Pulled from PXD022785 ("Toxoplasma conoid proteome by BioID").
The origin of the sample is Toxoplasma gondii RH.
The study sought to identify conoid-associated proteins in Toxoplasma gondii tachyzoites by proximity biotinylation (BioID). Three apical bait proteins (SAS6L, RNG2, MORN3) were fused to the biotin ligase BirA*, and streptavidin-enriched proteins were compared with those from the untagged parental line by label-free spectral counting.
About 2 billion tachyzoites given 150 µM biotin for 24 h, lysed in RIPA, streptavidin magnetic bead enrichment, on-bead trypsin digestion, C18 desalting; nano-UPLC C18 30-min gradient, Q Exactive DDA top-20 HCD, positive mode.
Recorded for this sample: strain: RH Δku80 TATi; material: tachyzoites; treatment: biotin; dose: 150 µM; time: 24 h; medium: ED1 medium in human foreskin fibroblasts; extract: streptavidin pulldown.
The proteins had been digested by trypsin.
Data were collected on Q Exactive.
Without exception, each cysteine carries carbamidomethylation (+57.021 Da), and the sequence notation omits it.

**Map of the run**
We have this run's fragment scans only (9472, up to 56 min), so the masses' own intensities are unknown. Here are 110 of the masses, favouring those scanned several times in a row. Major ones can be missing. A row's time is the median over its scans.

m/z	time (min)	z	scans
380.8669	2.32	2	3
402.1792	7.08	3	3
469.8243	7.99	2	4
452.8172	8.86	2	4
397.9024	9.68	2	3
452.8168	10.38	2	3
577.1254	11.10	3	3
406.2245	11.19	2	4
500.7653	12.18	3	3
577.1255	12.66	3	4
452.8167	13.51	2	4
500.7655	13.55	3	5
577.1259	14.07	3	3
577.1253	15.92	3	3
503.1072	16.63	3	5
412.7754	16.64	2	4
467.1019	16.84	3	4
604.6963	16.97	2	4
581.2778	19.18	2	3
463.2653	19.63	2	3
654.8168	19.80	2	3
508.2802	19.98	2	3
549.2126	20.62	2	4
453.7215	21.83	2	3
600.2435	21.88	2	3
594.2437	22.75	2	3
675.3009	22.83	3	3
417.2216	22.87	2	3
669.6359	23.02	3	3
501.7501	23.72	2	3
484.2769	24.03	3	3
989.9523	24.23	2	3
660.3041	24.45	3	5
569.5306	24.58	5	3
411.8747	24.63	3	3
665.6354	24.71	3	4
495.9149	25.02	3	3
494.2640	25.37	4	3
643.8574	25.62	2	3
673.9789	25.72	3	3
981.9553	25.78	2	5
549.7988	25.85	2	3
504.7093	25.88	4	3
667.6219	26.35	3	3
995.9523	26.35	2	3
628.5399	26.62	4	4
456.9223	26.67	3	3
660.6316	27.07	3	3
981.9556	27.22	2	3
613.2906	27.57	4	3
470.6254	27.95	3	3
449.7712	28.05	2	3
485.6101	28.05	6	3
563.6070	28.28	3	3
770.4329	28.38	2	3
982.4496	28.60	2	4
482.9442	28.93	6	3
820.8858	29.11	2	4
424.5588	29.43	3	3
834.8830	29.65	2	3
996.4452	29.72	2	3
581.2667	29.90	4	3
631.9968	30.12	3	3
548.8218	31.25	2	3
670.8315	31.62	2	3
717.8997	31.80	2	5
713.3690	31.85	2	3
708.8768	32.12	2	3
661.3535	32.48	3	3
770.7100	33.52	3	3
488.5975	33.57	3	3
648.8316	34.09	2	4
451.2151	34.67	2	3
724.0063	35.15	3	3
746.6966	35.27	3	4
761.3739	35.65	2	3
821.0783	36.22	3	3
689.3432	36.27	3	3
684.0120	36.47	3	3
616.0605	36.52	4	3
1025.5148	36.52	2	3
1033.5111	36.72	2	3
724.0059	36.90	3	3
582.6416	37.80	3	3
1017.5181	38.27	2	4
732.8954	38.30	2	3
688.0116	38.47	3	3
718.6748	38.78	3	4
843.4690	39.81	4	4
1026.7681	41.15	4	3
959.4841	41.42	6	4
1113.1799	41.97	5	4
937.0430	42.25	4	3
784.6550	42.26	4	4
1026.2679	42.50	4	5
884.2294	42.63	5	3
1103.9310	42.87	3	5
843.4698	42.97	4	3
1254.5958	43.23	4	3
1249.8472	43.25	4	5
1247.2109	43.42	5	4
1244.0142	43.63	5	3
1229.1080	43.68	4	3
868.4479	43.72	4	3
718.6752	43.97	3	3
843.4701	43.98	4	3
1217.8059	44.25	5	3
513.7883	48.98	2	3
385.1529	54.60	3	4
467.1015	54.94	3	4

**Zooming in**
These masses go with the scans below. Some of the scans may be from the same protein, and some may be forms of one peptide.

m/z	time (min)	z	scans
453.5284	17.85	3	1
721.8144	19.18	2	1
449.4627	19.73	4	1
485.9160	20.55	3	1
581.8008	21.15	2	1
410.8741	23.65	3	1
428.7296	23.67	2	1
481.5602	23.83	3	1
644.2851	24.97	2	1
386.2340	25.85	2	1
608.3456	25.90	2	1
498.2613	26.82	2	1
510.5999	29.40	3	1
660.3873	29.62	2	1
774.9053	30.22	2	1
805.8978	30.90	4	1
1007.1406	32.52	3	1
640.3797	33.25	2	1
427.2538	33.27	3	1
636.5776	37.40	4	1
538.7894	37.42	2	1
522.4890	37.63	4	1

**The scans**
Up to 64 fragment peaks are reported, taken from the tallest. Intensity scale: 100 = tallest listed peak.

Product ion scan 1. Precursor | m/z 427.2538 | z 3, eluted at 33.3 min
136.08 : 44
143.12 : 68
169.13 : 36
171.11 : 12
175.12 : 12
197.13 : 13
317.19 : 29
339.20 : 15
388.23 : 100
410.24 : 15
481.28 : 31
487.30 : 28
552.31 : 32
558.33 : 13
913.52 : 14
Possible identities: {"AVPVAAAAAAVAAAR": "confident, 99%"}
Ion assignments: a2 143.12, internal VP-CO 169.13, b2 171.11, y1 175.12, internal VP 197.13, y3 317.19, internal PVAA 339.20, y4 388.23, internal PVAAA 410.24, internal PVAAAA 481.28, y5 487.30, y6 558.33, y11 913.52

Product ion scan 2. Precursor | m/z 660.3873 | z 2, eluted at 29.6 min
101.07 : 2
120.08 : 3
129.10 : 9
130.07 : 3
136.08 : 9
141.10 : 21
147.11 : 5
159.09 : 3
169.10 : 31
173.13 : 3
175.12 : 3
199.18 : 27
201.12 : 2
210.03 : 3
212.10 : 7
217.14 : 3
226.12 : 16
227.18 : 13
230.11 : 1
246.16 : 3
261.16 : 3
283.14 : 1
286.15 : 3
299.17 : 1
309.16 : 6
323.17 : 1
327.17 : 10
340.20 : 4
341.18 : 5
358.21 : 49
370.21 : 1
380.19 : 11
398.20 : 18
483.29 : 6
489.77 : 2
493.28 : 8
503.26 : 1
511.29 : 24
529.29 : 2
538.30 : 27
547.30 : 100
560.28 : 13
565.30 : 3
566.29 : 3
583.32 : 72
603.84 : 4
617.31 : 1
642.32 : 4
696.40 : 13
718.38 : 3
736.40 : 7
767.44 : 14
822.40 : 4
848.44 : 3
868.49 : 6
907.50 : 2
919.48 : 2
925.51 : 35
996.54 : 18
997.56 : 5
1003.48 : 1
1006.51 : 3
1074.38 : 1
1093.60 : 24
Possible identities: {"LLPAGTAIPQPNK": "confident, 99%"}
Ion assignments: immonium Q 101.07, y1-H2O 129.10, internal PA-CO 141.10, y1 147.11, internal PA 169.10, a2 199.18, internal PN 212.10, internal PQ 226.12, b2 227.18, internal AGT 230.11, y2 261.16, internal PQP 323.17, internal PAGT 327.17, y3-H2O 340.20, y3-NH3 341.18, y3 358.21, internal PAGTA 398.20, y10-H2O 2+ 489.77, internal PAGTAI 511.29, y11-H2O 2+ 538.30, y11 2+ 547.30, y5-NH3 566.29, y5 583.32, y12 2+ 603.84, y6 696.40, y7 767.44, y8 868.49, y9-H2O 907.50, y9 925.51, y10 996.54, y11 1093.60

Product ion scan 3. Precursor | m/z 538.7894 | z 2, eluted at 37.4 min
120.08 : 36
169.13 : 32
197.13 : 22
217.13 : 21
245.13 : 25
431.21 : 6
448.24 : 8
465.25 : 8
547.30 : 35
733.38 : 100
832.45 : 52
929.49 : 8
Possible identities: {"FPVWVLCR": "confident, 99%"}
Ion assignments: immonium F 120.08, internal PV-CO 169.13, internal PV 197.13, a2 217.13, b2 245.13, y3-NH3 431.21, y3 448.24, y7 2+ 465.25, y4 547.30, y5 733.38, y6 832.45

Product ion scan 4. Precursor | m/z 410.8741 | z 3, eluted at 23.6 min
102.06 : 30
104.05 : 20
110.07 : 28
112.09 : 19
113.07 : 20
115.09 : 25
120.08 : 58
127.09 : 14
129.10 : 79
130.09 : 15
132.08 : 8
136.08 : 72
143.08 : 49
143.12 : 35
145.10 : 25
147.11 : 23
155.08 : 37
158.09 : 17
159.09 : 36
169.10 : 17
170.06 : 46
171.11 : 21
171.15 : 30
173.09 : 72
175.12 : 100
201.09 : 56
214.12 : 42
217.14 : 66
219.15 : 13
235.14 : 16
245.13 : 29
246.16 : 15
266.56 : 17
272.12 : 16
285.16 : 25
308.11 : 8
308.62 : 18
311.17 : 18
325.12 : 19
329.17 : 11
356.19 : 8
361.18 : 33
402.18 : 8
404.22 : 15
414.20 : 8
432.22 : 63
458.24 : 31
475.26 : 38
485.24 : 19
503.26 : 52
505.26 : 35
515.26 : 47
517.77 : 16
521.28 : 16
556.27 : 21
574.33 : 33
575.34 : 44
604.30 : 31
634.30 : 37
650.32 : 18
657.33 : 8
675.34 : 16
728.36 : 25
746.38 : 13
Possible identities: {"AEAAAAAATAAADR": "confident, 99%"}
Ion assignments: immonium E 102.06, immonium R-NH3 112.09, y1-NH3 158.09, a2 173.09, y1 175.12, b2 201.09, internal AAA 214.12, b3 272.12, internal AAAA 285.16, y7-H2O 2+ 329.17, y3 361.18, b5 414.20, y4 432.22, b6 485.24, y5 503.26, b7 556.27, y6 604.30, y7-H2O 657.33, y7 675.34, b9 728.36, y8 746.38

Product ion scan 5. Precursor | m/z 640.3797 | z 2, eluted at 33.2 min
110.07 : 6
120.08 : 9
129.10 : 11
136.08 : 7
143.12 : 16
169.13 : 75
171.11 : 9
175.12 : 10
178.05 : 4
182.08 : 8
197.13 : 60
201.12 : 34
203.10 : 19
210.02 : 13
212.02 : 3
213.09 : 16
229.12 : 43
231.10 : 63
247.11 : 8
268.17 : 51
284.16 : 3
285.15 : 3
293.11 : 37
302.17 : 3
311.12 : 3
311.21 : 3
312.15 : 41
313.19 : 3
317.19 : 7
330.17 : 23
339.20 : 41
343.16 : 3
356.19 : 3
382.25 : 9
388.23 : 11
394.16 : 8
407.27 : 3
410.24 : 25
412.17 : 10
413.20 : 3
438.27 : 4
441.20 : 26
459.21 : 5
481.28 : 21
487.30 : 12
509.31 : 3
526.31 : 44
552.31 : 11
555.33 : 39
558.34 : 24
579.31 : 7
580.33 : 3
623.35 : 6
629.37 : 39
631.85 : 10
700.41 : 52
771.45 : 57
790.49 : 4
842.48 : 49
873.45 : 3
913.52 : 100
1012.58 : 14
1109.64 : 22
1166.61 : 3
Same neutral mass as scan 1, at another charge and at about the same time. Shared peaks include that scan's b2, y1, y3, y4, y5, y6 and y11.
Possible identities: {"AVPVAAAAAAVAAAR": "confident, 99%"}
Ion assignments: a2 143.12, internal VP-CO 169.13, b2 171.11, y1 175.12, internal VP 197.13, b3 268.17, internal AAAA 285.15, internal VAAA 313.19, y3 317.19, internal PVAA 339.20, y4 388.23, internal PVAAA 410.24, b5 438.27, internal PVAAAA 481.28, y5 487.30, b6 509.31, y13 2+ 555.33, y6 558.34, y7 629.37, y8 700.41, y9 771.45, y10 842.48, y11 913.52, y12 1012.58, y13 1109.64

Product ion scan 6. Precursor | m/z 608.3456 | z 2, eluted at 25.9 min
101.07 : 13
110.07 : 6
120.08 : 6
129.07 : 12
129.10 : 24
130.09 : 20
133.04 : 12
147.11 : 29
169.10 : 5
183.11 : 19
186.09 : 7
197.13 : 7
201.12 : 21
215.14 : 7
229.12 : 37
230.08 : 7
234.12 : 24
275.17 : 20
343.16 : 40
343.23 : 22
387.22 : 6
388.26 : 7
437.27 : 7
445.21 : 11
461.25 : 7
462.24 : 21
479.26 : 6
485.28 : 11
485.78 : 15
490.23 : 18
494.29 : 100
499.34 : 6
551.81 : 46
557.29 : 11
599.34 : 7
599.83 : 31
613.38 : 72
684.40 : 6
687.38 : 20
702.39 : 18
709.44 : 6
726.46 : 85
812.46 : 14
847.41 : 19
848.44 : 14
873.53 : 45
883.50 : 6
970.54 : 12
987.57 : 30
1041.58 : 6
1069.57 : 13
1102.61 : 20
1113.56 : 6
Possible identities: {"LDNFINRPVK": "confident, 99%"}
Ion assignments: immonium F 120.08, y1-H2O 129.10, y1-NH3 130.09, y1 147.11, internal PV 197.13, a2 201.12, b2 229.12, internal DN 230.08, b3 343.16, y3 343.23, y7 2+ 437.27, a4 462.24, y8-NH3 2+ 485.78, b4 490.23, y8 2+ 494.29, y4 499.34, y9 2+ 551.81, precursor-H2O 2+ 599.34, precursor-NH3 2+ 599.83, y5 613.38, y6-NH3 709.44, y6 726.46, y7 873.53, y8-NH3 970.54, y8 987.57, a9 1041.58, b9 1069.57, y9 1102.61
Another precursor seems to contribute: EIVHIQAGQCGNQIGAK/3 at m/z 608.31, with y3 275.17, y4 388.26, b4 479.26, y7 687.38, y8 847.41

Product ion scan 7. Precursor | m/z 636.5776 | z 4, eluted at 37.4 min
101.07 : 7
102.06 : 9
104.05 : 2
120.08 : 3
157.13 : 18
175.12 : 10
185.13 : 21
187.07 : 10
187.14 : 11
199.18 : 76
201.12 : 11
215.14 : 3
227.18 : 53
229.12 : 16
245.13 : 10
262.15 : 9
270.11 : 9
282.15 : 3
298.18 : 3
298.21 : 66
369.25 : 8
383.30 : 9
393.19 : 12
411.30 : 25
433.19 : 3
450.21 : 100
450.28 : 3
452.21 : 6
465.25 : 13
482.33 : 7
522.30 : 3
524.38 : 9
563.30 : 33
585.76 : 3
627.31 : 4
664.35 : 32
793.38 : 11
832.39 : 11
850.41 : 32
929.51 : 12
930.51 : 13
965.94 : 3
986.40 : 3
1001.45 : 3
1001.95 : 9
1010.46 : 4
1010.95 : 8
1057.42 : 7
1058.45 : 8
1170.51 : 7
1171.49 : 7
Possible identities: {"LIALLANGEFHSGEQLGETLGMSR": "confident, 99%"}
Ion assignments: immonium Q 101.07, immonium E 102.06, immonium M 104.05, immonium F 120.08, internal IA-CO 157.13, y1 175.12, internal IA 185.13, internal GE 187.07, internal TL-CO 187.14, a2 199.18, internal TL 215.14, b2 227.18, y2-NH3 245.13, y2 262.15, y5 2+ 282.15, b3 298.21, internal ALLA 369.25, a4 383.30, y3 393.19, b4 411.30, y4-NH3 433.19, y4 450.21, b5 524.38, y5 563.30, y6 664.35, y7 793.38, y8 850.41, y18-H2O 2+ 965.94, y19-H2O 2+ 1001.45, y19-NH3 2+ 1001.95, y19 2+ 1010.46

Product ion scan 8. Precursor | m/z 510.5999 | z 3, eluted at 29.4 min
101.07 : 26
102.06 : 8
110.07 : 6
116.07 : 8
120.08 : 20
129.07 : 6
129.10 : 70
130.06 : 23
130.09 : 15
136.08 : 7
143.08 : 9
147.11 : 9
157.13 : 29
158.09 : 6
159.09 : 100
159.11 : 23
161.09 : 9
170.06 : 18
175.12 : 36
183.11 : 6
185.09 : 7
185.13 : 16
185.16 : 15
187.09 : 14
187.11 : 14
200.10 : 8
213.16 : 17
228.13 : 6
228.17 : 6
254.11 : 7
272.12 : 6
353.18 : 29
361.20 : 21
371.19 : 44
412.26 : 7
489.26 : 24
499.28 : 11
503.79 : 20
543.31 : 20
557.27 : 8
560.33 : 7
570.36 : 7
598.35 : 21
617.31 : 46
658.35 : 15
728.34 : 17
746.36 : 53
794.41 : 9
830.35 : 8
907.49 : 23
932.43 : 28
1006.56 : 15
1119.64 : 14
Possible identities: {"KVPSSVWEQQWR": "confident, 99%"}
Ion assignments: immonium Q 101.07, immonium E 102.06, y1-NH3 158.09, immonium W 159.09, y1 175.12, b2 228.17, internal PSS-H2O 254.11, internal PSS 272.12, y2 361.20, internal VPSS 371.19, b4 412.26, y3 489.26, b5 499.28, internal PSSVW 557.27, a6 570.36, b6 598.35, y4 617.31, y5-H2O 728.34, y5 746.36, y6 932.43

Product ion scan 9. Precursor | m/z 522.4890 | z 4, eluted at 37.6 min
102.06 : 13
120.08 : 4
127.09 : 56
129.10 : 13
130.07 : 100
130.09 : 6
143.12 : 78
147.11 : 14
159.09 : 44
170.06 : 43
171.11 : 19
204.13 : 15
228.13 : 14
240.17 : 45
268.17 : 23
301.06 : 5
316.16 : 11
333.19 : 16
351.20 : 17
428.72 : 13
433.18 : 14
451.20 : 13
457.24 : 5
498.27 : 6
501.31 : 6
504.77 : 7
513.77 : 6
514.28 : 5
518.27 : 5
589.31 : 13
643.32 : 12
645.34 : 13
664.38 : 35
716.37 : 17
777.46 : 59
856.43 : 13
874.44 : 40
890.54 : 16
Possible identities: not identified

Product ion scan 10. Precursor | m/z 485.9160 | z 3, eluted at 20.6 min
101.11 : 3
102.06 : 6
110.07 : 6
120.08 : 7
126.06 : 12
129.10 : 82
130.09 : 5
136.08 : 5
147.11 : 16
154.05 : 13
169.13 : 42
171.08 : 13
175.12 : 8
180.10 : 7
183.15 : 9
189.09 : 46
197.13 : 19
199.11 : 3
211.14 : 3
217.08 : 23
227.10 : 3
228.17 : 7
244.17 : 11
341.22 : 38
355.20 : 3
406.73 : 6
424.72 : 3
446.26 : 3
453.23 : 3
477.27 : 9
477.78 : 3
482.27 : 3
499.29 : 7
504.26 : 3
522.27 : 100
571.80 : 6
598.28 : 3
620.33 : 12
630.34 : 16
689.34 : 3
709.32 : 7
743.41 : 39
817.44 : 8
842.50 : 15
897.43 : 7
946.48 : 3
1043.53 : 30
Possible identities: {"SEPVPEKQDEAVK": "confident, 99%"}
Ion assignments: immonium K 101.11, immonium E 102.06, y1-H2O 129.10, y1-NH3 130.09, y1 147.11, a2 189.09, b2 217.08, y2-H2O 228.17, internal PEK 355.20, y4 446.26, y9 2+ 522.27, y10 2+ 571.80, internal PEKQD 598.28, y11 2+ 620.33, y6 689.34, y7 817.44, y8 946.48, y9 1043.53

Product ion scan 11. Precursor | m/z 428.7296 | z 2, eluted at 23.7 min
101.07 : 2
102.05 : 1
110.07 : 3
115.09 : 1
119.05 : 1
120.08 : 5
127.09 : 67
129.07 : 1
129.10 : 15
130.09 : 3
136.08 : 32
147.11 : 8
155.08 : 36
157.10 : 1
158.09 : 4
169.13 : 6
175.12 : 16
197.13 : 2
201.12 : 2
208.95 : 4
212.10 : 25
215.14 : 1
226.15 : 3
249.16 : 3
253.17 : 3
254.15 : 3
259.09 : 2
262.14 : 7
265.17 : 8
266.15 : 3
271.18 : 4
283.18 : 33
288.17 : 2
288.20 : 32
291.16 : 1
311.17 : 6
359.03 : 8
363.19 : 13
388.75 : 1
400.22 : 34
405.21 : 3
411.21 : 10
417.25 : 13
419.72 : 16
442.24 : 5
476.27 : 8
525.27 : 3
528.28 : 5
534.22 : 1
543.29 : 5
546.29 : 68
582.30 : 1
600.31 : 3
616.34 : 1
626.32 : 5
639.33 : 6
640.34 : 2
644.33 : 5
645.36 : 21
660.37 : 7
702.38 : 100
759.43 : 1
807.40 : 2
Possible identities: {"GPGVEEIR": "confident, 99%"}
Ion assignments: immonium E 102.05, a2 127.09, internal GV-CO 129.10, b2 155.08, internal GV 157.10, y1-NH3 158.09, y1 175.12, b3 212.10, internal PGV 254.15, internal EE 259.09, y2-NH3 271.18, a4 283.18, y2 288.20, b4 311.17, y7 2+ 400.22, y3 417.25, precursor-H2O 2+ 419.72, y4-H2O 528.28, y4 546.29, y5 645.36, y6 702.38

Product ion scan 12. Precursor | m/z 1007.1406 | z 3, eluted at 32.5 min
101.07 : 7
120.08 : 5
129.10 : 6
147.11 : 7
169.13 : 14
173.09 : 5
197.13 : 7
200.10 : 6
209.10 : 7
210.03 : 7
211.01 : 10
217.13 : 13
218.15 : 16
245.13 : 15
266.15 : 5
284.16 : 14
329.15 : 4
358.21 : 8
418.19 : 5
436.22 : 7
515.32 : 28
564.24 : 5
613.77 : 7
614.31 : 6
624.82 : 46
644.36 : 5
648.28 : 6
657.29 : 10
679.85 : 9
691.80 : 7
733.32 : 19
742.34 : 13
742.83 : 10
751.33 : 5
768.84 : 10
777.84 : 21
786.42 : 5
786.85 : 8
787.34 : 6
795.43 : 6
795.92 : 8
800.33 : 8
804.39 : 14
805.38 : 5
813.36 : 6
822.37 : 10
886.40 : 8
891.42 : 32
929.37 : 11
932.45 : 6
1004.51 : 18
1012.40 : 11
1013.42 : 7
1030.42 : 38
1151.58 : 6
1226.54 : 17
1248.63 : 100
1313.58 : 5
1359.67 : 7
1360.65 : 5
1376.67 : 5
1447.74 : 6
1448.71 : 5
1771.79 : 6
Possible identities: {"AHFGDSGQETPVSSTAAQPFLSCEPTVAK": "confident, 99%"}
Ion assignments: immonium Q 101.07, immonium F 120.08, y1-H2O 129.10, y1 147.11, internal PV-CO 169.13, internal TA 173.09, internal PV 197.13, internal AQ 200.10, b2 209.10, internal PF-CO 217.13, y2 218.15, internal PF 245.13, internal PVS-H2O 266.15, internal PVS 284.16, internal PFL 358.21, y5 515.32, b11 2+ 564.24, b12 2+ 613.77, y11 2+ 624.82, y6 644.36, b13-H2O 2+ 648.28, b13 2+ 657.29, y12-H2O 2+ 679.85, b14-H2O 2+ 691.80, b15 2+ 751.33, b16-H2O 2+ 777.84, b16 2+ 786.85, b8 800.33, y7 804.39, b17-H2O 2+ 813.36, b17 2+ 822.37, b18 2+ 886.40, y8 891.42, b9 929.37, y9 1004.51, b10-H2O 1012.40, b10 1030.42, y10 1151.58, b12 1226.54, y11 1248.63, b13 1313.58, y12-NH3 1359.67, y13 1447.74, b18 1771.79

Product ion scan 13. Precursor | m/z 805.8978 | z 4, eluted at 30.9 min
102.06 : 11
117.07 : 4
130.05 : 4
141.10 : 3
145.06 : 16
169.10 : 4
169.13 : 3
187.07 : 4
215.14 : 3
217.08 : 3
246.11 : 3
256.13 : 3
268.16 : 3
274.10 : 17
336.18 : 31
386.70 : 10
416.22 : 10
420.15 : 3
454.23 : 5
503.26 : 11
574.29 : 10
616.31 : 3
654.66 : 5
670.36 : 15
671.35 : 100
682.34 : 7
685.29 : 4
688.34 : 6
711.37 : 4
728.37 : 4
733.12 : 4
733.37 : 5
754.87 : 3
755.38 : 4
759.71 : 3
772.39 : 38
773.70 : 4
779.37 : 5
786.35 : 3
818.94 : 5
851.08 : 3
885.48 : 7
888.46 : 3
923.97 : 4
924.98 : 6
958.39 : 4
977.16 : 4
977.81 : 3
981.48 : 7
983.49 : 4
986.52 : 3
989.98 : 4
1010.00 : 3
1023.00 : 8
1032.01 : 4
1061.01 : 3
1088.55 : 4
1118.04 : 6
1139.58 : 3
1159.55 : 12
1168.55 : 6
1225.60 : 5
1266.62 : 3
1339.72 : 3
Possible identities: {"SGEPSEFSHPATDKTPLPVAADTLTPASPGSR": "probable, 90%"}
Ion assignments: immonium E 102.06, a2 117.07, internal PA-CO 141.10, b2 145.06, internal PA 169.10, internal GE 187.07, internal TL 215.14, internal SE 217.08, a3 246.11, internal PAS 256.13, internal PVA 268.16, b3 274.10, y7 2+ 336.18, y8 2+ 386.70, y4 416.22, internal PVAAD 454.23, y5 503.26, y6 574.29, y7 671.35, internal PSEFSH 685.29, y15-H2O 2+ 711.37, y8 772.39, b23 3+ 779.37, b15 2+ 786.35, y9 885.48, b9 958.39, y10 986.52, b22 2+ 1118.04, b23-H2O 2+ 1159.55, b23 2+ 1168.55, b25-H2O 2+ 1266.62

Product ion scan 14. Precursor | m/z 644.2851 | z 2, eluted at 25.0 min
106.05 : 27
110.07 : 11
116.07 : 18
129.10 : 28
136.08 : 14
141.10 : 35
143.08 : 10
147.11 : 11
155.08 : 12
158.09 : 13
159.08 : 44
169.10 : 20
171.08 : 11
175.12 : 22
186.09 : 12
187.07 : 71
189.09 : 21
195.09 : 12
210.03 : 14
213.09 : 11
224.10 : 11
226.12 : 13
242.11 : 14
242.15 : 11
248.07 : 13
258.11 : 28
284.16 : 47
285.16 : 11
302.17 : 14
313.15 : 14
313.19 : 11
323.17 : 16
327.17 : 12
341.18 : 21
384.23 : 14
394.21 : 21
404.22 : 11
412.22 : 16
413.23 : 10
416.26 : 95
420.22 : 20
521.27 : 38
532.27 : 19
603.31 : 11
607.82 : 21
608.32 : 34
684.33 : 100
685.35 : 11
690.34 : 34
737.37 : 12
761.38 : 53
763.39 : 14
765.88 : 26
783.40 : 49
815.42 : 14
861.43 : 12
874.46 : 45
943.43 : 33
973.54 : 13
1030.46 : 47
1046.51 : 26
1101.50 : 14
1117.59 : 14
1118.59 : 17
Possible identities: {"DAASCVYTGTSR": "confident, 99%"}
Ion assignments: immonium Y 136.08, y1-NH3 158.09, a2 159.08, y1 175.12, b2 187.07, b3 258.11, y4 420.22, y5 521.27, y6 684.33, y7 783.40, y8 943.43, y9 1030.46, y10 1101.50

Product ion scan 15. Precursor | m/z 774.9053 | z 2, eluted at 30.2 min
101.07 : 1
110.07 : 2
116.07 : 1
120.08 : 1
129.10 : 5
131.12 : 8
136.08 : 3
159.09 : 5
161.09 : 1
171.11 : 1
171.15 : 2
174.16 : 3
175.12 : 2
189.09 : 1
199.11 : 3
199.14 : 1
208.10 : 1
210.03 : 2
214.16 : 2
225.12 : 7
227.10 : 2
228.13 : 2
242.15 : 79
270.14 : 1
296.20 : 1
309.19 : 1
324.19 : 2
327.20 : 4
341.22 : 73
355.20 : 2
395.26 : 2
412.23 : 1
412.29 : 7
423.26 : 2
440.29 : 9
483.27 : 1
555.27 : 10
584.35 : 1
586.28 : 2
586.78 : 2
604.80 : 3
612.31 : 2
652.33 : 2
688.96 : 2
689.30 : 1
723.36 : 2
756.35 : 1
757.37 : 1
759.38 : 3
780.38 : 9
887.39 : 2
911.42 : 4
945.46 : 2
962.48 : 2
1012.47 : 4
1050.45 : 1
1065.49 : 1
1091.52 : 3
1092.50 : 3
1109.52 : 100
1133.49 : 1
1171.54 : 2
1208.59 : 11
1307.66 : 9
Possible identities: {"LQVVPTMGASTTSTR": "confident, 99%"}
Ion assignments: immonium Q 101.07, internal PT-CO 171.11, internal VV-CO 171.15, y1 175.12, internal PT 199.11, internal VV 199.14, a2 214.16, b2-NH3 225.12, internal QV 228.13, b2 242.15, internal VVP 296.20, b3-NH3 324.19, internal QVV 327.20, b3 341.22, a4 412.29, b4-NH3 423.26, b4 440.29, y11 2+ 555.27, y12 2+ 604.80, y6 652.33, y7 723.36, y8 780.38, y9 911.42, y10 1012.47, y11-H2O 1091.52, y11-NH3 1092.50, y11 1109.52, y12 1208.59, y13 1307.66
Another precursor seems to contribute: STVTTHEMYTPEWFEAHQK/3 at m/z 774.69, with b2 189.09, y3 412.23, y4 483.27, y5 612.31, b7 756.35, y6 759.38, b8 887.39, y7 945.46, b9 1050.45

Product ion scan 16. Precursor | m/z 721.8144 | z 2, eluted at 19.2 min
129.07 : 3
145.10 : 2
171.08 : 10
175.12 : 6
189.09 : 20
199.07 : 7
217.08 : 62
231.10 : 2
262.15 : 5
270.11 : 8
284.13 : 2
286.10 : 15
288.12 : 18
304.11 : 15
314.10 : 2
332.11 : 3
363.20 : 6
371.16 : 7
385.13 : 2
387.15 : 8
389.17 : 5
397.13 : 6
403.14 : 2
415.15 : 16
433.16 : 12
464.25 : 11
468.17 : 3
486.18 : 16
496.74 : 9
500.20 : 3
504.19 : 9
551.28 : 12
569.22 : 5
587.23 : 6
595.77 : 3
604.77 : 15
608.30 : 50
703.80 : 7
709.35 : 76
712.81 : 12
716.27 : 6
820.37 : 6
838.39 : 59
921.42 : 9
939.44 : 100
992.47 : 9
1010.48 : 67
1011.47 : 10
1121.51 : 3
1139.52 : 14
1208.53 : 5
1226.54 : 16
Possible identities: {"TDSEATETGSTTSR": "confident, 99%"}
Ion assignments: y1 175.12, a2 189.09, b2-H2O 199.07, b2 217.08, internal TE 231.10, y2 262.15, internal SEA-H2O 270.11, b3-H2O 286.10, internal SEA 288.12, b3 304.11, internal DSE-H2O 314.10, internal DSE 332.11, y3 363.20, internal SEAT 389.17, internal DSEA 403.14, b4-H2O 415.15, b4 433.16, y4 464.25, b5-H2O 486.18, y10-H2O 2+ 496.74, b5 504.19, y5 551.28, b6-H2O 587.23, y12-H2O 2+ 604.77, y6 608.30, y7 709.35, precursor-H2O 2+ 712.81, b7-H2O 716.27, y8-H2O 820.37, y8 838.39, y9-H2O 921.42, y9 939.44, y10-H2O 992.47, y10 1010.48, y11-H2O 1121.51, y11 1139.52, y12-H2O 1208.53, y12 1226.54

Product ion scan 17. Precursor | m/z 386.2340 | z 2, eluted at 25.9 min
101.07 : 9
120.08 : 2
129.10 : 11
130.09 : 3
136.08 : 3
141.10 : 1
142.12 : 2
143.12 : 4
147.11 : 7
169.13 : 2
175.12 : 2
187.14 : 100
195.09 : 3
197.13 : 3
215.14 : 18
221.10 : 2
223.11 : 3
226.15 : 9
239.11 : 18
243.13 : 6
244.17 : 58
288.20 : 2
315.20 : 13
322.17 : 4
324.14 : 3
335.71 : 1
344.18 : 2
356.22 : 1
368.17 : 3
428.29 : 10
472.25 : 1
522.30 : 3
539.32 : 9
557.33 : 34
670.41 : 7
Possible identities: {"TLELAPK": "confident, 99%"}
Ion assignments: y1-H2O 129.10, y1-NH3 130.09, y1 147.11, a2 187.14, b2-H2O 197.13, b2 215.14, y2-H2O 226.15, internal LE 243.13, y2 244.17, y3 315.20, y6 2+ 335.71, b3 344.18, internal LEL 356.22, y4 428.29, y5-H2O 539.32, y5 557.33, y6 670.41

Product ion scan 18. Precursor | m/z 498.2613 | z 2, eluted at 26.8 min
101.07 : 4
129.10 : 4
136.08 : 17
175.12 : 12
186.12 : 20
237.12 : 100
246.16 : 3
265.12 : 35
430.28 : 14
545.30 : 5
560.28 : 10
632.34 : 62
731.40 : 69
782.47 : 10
Possible identities: {"TYVSDAIAR": "confident, 99%"}
Ion assignments: immonium Y 136.08, y1 175.12, a2 237.12, y2 246.16, b2 265.12, y4 430.28, y5 545.30, y6 632.34, y7 731.40

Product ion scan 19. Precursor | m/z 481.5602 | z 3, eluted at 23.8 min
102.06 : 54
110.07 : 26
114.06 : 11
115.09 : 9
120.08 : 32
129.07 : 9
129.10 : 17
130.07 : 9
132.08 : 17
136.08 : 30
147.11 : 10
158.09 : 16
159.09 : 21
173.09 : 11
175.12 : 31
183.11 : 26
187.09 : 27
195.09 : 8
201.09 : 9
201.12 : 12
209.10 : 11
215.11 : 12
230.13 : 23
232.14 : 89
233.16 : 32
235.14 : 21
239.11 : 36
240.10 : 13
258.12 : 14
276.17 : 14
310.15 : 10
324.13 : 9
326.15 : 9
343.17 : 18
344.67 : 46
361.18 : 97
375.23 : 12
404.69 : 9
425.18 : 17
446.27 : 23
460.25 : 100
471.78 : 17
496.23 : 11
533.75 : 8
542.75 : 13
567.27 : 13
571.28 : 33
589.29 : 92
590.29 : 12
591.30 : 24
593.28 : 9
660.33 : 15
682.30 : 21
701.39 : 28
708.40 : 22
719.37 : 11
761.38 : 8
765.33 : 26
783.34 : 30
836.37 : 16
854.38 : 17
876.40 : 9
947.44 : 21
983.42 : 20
Possible identities: {"AWTHADTAEVEGR": "confident, 99%"}
Ion assignments: immonium E 102.06, immonium H 110.07, y1-NH3 158.09, immonium W 159.09, internal TA 173.09, y1 175.12, internal AE 201.09, internal HA 209.10, y2-NH3 215.11, a2 230.13, y2 232.14, internal TH 239.11, b2 258.12, internal THA 310.15, internal HAD 324.13, y3-H2O 343.17, y3 361.18, internal THAD 425.18, y4 460.25, b4 496.23, y10-H2O 2+ 533.75, y10 2+ 542.75, b5 567.27, y5-H2O 571.28, y5 589.29, y11 2+ 593.28, y6 660.33, b6 682.30, y7 761.38, b7-H2O 765.33, b7 783.34, b8-H2O 836.37, b8 854.38, y8 876.40, y9 947.44, b9 983.42

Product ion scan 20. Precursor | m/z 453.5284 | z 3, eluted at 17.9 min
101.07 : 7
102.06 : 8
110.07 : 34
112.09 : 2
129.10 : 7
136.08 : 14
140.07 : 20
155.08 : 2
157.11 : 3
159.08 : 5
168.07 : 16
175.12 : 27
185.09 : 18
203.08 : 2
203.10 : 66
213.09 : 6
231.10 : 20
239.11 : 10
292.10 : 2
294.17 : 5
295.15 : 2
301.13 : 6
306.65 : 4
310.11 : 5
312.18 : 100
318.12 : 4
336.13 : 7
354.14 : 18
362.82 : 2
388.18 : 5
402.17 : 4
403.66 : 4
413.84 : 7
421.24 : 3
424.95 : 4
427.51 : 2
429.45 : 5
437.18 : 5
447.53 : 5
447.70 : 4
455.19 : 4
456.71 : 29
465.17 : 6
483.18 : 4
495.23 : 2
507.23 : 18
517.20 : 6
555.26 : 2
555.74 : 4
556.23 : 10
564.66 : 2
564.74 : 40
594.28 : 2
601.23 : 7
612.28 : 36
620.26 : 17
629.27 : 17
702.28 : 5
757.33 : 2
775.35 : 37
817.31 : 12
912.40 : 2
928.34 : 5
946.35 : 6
Possible identities: {"TEDTHYGQDHR": "confident, 99%"}
Ion assignments: immonium Q 101.07, immonium E 102.06, immonium H 110.07, immonium R-NH3 112.09, immonium Y 136.08, y1-H2O 157.11, y1 175.12, a2 203.10, b2-H2O 213.09, b2 231.10, internal TH 239.11, y2-H2O 294.17, y2-NH3 295.15, internal HY 301.13, y5 2+ 306.65, y2 312.18, internal DTH-H2O 336.13, internal DTH 354.14, y6 2+ 388.18, internal THY 402.17, precursor-H2O 3+ 447.53, y7-H2O 2+ 447.70, y7 2+ 456.71, internal EDTH 483.18, y8 2+ 507.23, internal DTHY 517.20, y4 555.26, y9-H2O 2+ 555.74, y9-NH3 2+ 556.23, y9 2+ 564.74, y5-H2O 594.28, y5 612.28, y10-H2O 2+ 620.26, y10 2+ 629.27, y6-H2O 757.33, y6 775.35, y7 912.40

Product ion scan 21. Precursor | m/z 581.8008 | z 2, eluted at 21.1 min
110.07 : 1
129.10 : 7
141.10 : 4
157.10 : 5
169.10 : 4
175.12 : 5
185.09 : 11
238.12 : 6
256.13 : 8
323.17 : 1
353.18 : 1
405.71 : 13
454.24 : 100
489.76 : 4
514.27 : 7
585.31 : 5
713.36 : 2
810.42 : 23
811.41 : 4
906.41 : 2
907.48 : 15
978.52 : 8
Possible identities: {"SPAPPQAPQNR": "confident, 99%"}
Ion assignments: internal PA-CO 141.10, a2 157.10, internal PA 169.10, y1 175.12, b2 185.09, b3-H2O 238.12, b3 256.13, internal PPQ 323.17, b4 353.18, y7 2+ 405.71, y8 2+ 454.24, y9 2+ 489.76, y4 514.27, y5 585.31, y6 713.36, y7 810.42, y8 907.48, y9 978.52

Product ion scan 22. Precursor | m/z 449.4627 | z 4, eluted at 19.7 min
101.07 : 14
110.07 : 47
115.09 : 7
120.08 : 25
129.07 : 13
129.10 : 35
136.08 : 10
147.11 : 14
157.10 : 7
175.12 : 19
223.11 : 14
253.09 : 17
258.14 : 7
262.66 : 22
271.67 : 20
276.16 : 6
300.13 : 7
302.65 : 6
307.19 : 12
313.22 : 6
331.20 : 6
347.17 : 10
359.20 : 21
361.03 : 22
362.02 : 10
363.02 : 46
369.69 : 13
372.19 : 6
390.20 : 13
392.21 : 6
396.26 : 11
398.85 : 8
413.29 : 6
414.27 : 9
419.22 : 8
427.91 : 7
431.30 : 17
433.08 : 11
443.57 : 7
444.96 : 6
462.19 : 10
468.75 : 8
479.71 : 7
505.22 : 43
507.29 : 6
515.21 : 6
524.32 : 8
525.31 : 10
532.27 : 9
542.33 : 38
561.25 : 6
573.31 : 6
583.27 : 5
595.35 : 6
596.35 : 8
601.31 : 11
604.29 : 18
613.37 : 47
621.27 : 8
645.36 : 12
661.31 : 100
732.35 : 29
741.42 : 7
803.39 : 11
Possible identities: {"RSGGTAAHVVMEHDGDR": "confident, 99%"}
Ion assignments: immonium H 110.07, y1 175.12, y5 2+ 300.13, y3 347.17, b8 2+ 369.69, y10 3+ 398.85, b9 2+ 419.22, precursor-H2O 4+ 444.96, y4 462.19, b10 2+ 468.75, y8 2+ 479.71, a7 573.31, b7 601.31
Another precursor seems to contribute: KLATQAAGVDNEK/3 at m/z 448.91, with y1 147.11, y2 276.16, b3 313.22, y3 390.20, b4 414.27, y4 505.22, b5 542.33, y5 604.29, b6 613.37, y6 661.31, y7 732.35, b8 741.42, y8 803.39

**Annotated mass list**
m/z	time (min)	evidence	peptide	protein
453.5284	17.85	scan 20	TEDTHYGQDHR	non-specific serine/threonine protein kinase (A0A7J6KAC9)
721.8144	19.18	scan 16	TDSEATETGSTTSR	non-specific serine/threonine protein kinase (A0A7J6KAC9)
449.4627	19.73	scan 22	RSGGTAAHVVMEHDGDR	non-specific serine/threonine protein kinase (A0A7J6KAC9)
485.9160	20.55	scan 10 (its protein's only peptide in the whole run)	SEPVPEKQDEAVK	Protein disulfide-isomerase (A0A0F7UU04) (rests on one peptide)
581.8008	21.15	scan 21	SPAPPQAPQNR	non-specific serine/threonine protein kinase (A0A7J6KAC9)
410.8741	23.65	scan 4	AEAAAAAATAAADR	non-specific serine/threonine protein kinase (A0A7J6KAC9)
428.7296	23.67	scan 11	GPGVEEIR	non-specific serine/threonine protein kinase (A0A7J6KAC9)
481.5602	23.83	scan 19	AWTHADTAEVEGR	non-specific serine/threonine protein kinase (A0A7J6KAC9)
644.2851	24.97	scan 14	DAASCVYTGTSR	holo-[acyl-carrier-protein] synthase (B9PZJ0)
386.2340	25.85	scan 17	TLELAPK	acid phosphatase (A0A0F7VDV9)
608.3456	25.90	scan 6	LDNFINRPVK	birA of Escherichia coli, a contaminant
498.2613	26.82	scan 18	TYVSDAIAR	Putative transmembrane protein (B9Q0J5)
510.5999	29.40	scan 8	KVPSSVWEQQWR	non-specific serine/threonine protein kinase (A0A7J6KAC9)
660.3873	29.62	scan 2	LLPAGTAIPQPNK	non-specific serine/threonine protein kinase (A0A7J6KAC9)
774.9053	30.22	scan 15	LQVVPTMGASTTSTR	non-specific serine/threonine protein kinase (A0A7J6KAC9)
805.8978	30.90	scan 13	SGEPSEFSHPATDKTPLPVAADTLTPASPGSR	non-specific serine/threonine protein kinase (A0A7J6KAC9)
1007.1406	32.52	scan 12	AHFGDSGQETPVSSTAAQPFLSCEPTVAK	non-specific serine/threonine protein kinase (A0A7J6KAC9)
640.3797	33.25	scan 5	AVPVAAAAAAVAAAR	non-specific serine/threonine protein kinase (A0A7J6KAC9)
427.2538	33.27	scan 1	AVPVAAAAAAVAAAR	non-specific serine/threonine protein kinase (A0A7J6KAC9)
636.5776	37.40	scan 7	LIALLANGEFHSGEQLGETLGMSR	birA of Escherichia coli, a contaminant
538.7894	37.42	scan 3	FPVWVLCR	non-specific serine/threonine protein kinase (A0A7J6KAC9)
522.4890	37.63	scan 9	no label	-

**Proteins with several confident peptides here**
- Scans 1, 2, 3, 4, 5, 8, 11, 12, 13, 15, 16, 19, 20, 21 and 22: 14 peptides of non-specific serine/threonine protein kinase (TGRH88_013870, A0A7J6KAC9). These scans cover residues 2025-2038, 2114-2128, 2166-2178, 2220-2251, 2263-2273, 2299-2309, 2333-2349, 2360-2367, 2371-2383, 2408-2415, 2440-2454, 2473-2484, 2540-2553 and 2685-2713 of its 2887 residues.
- Scans 6 and 7: 2 peptides of Bifunctional ligase/repressor BirA (birA, P06709, Escherichia coli), a common contaminant. These scans cover residues 10-33 and 268-277 of its 321 residues.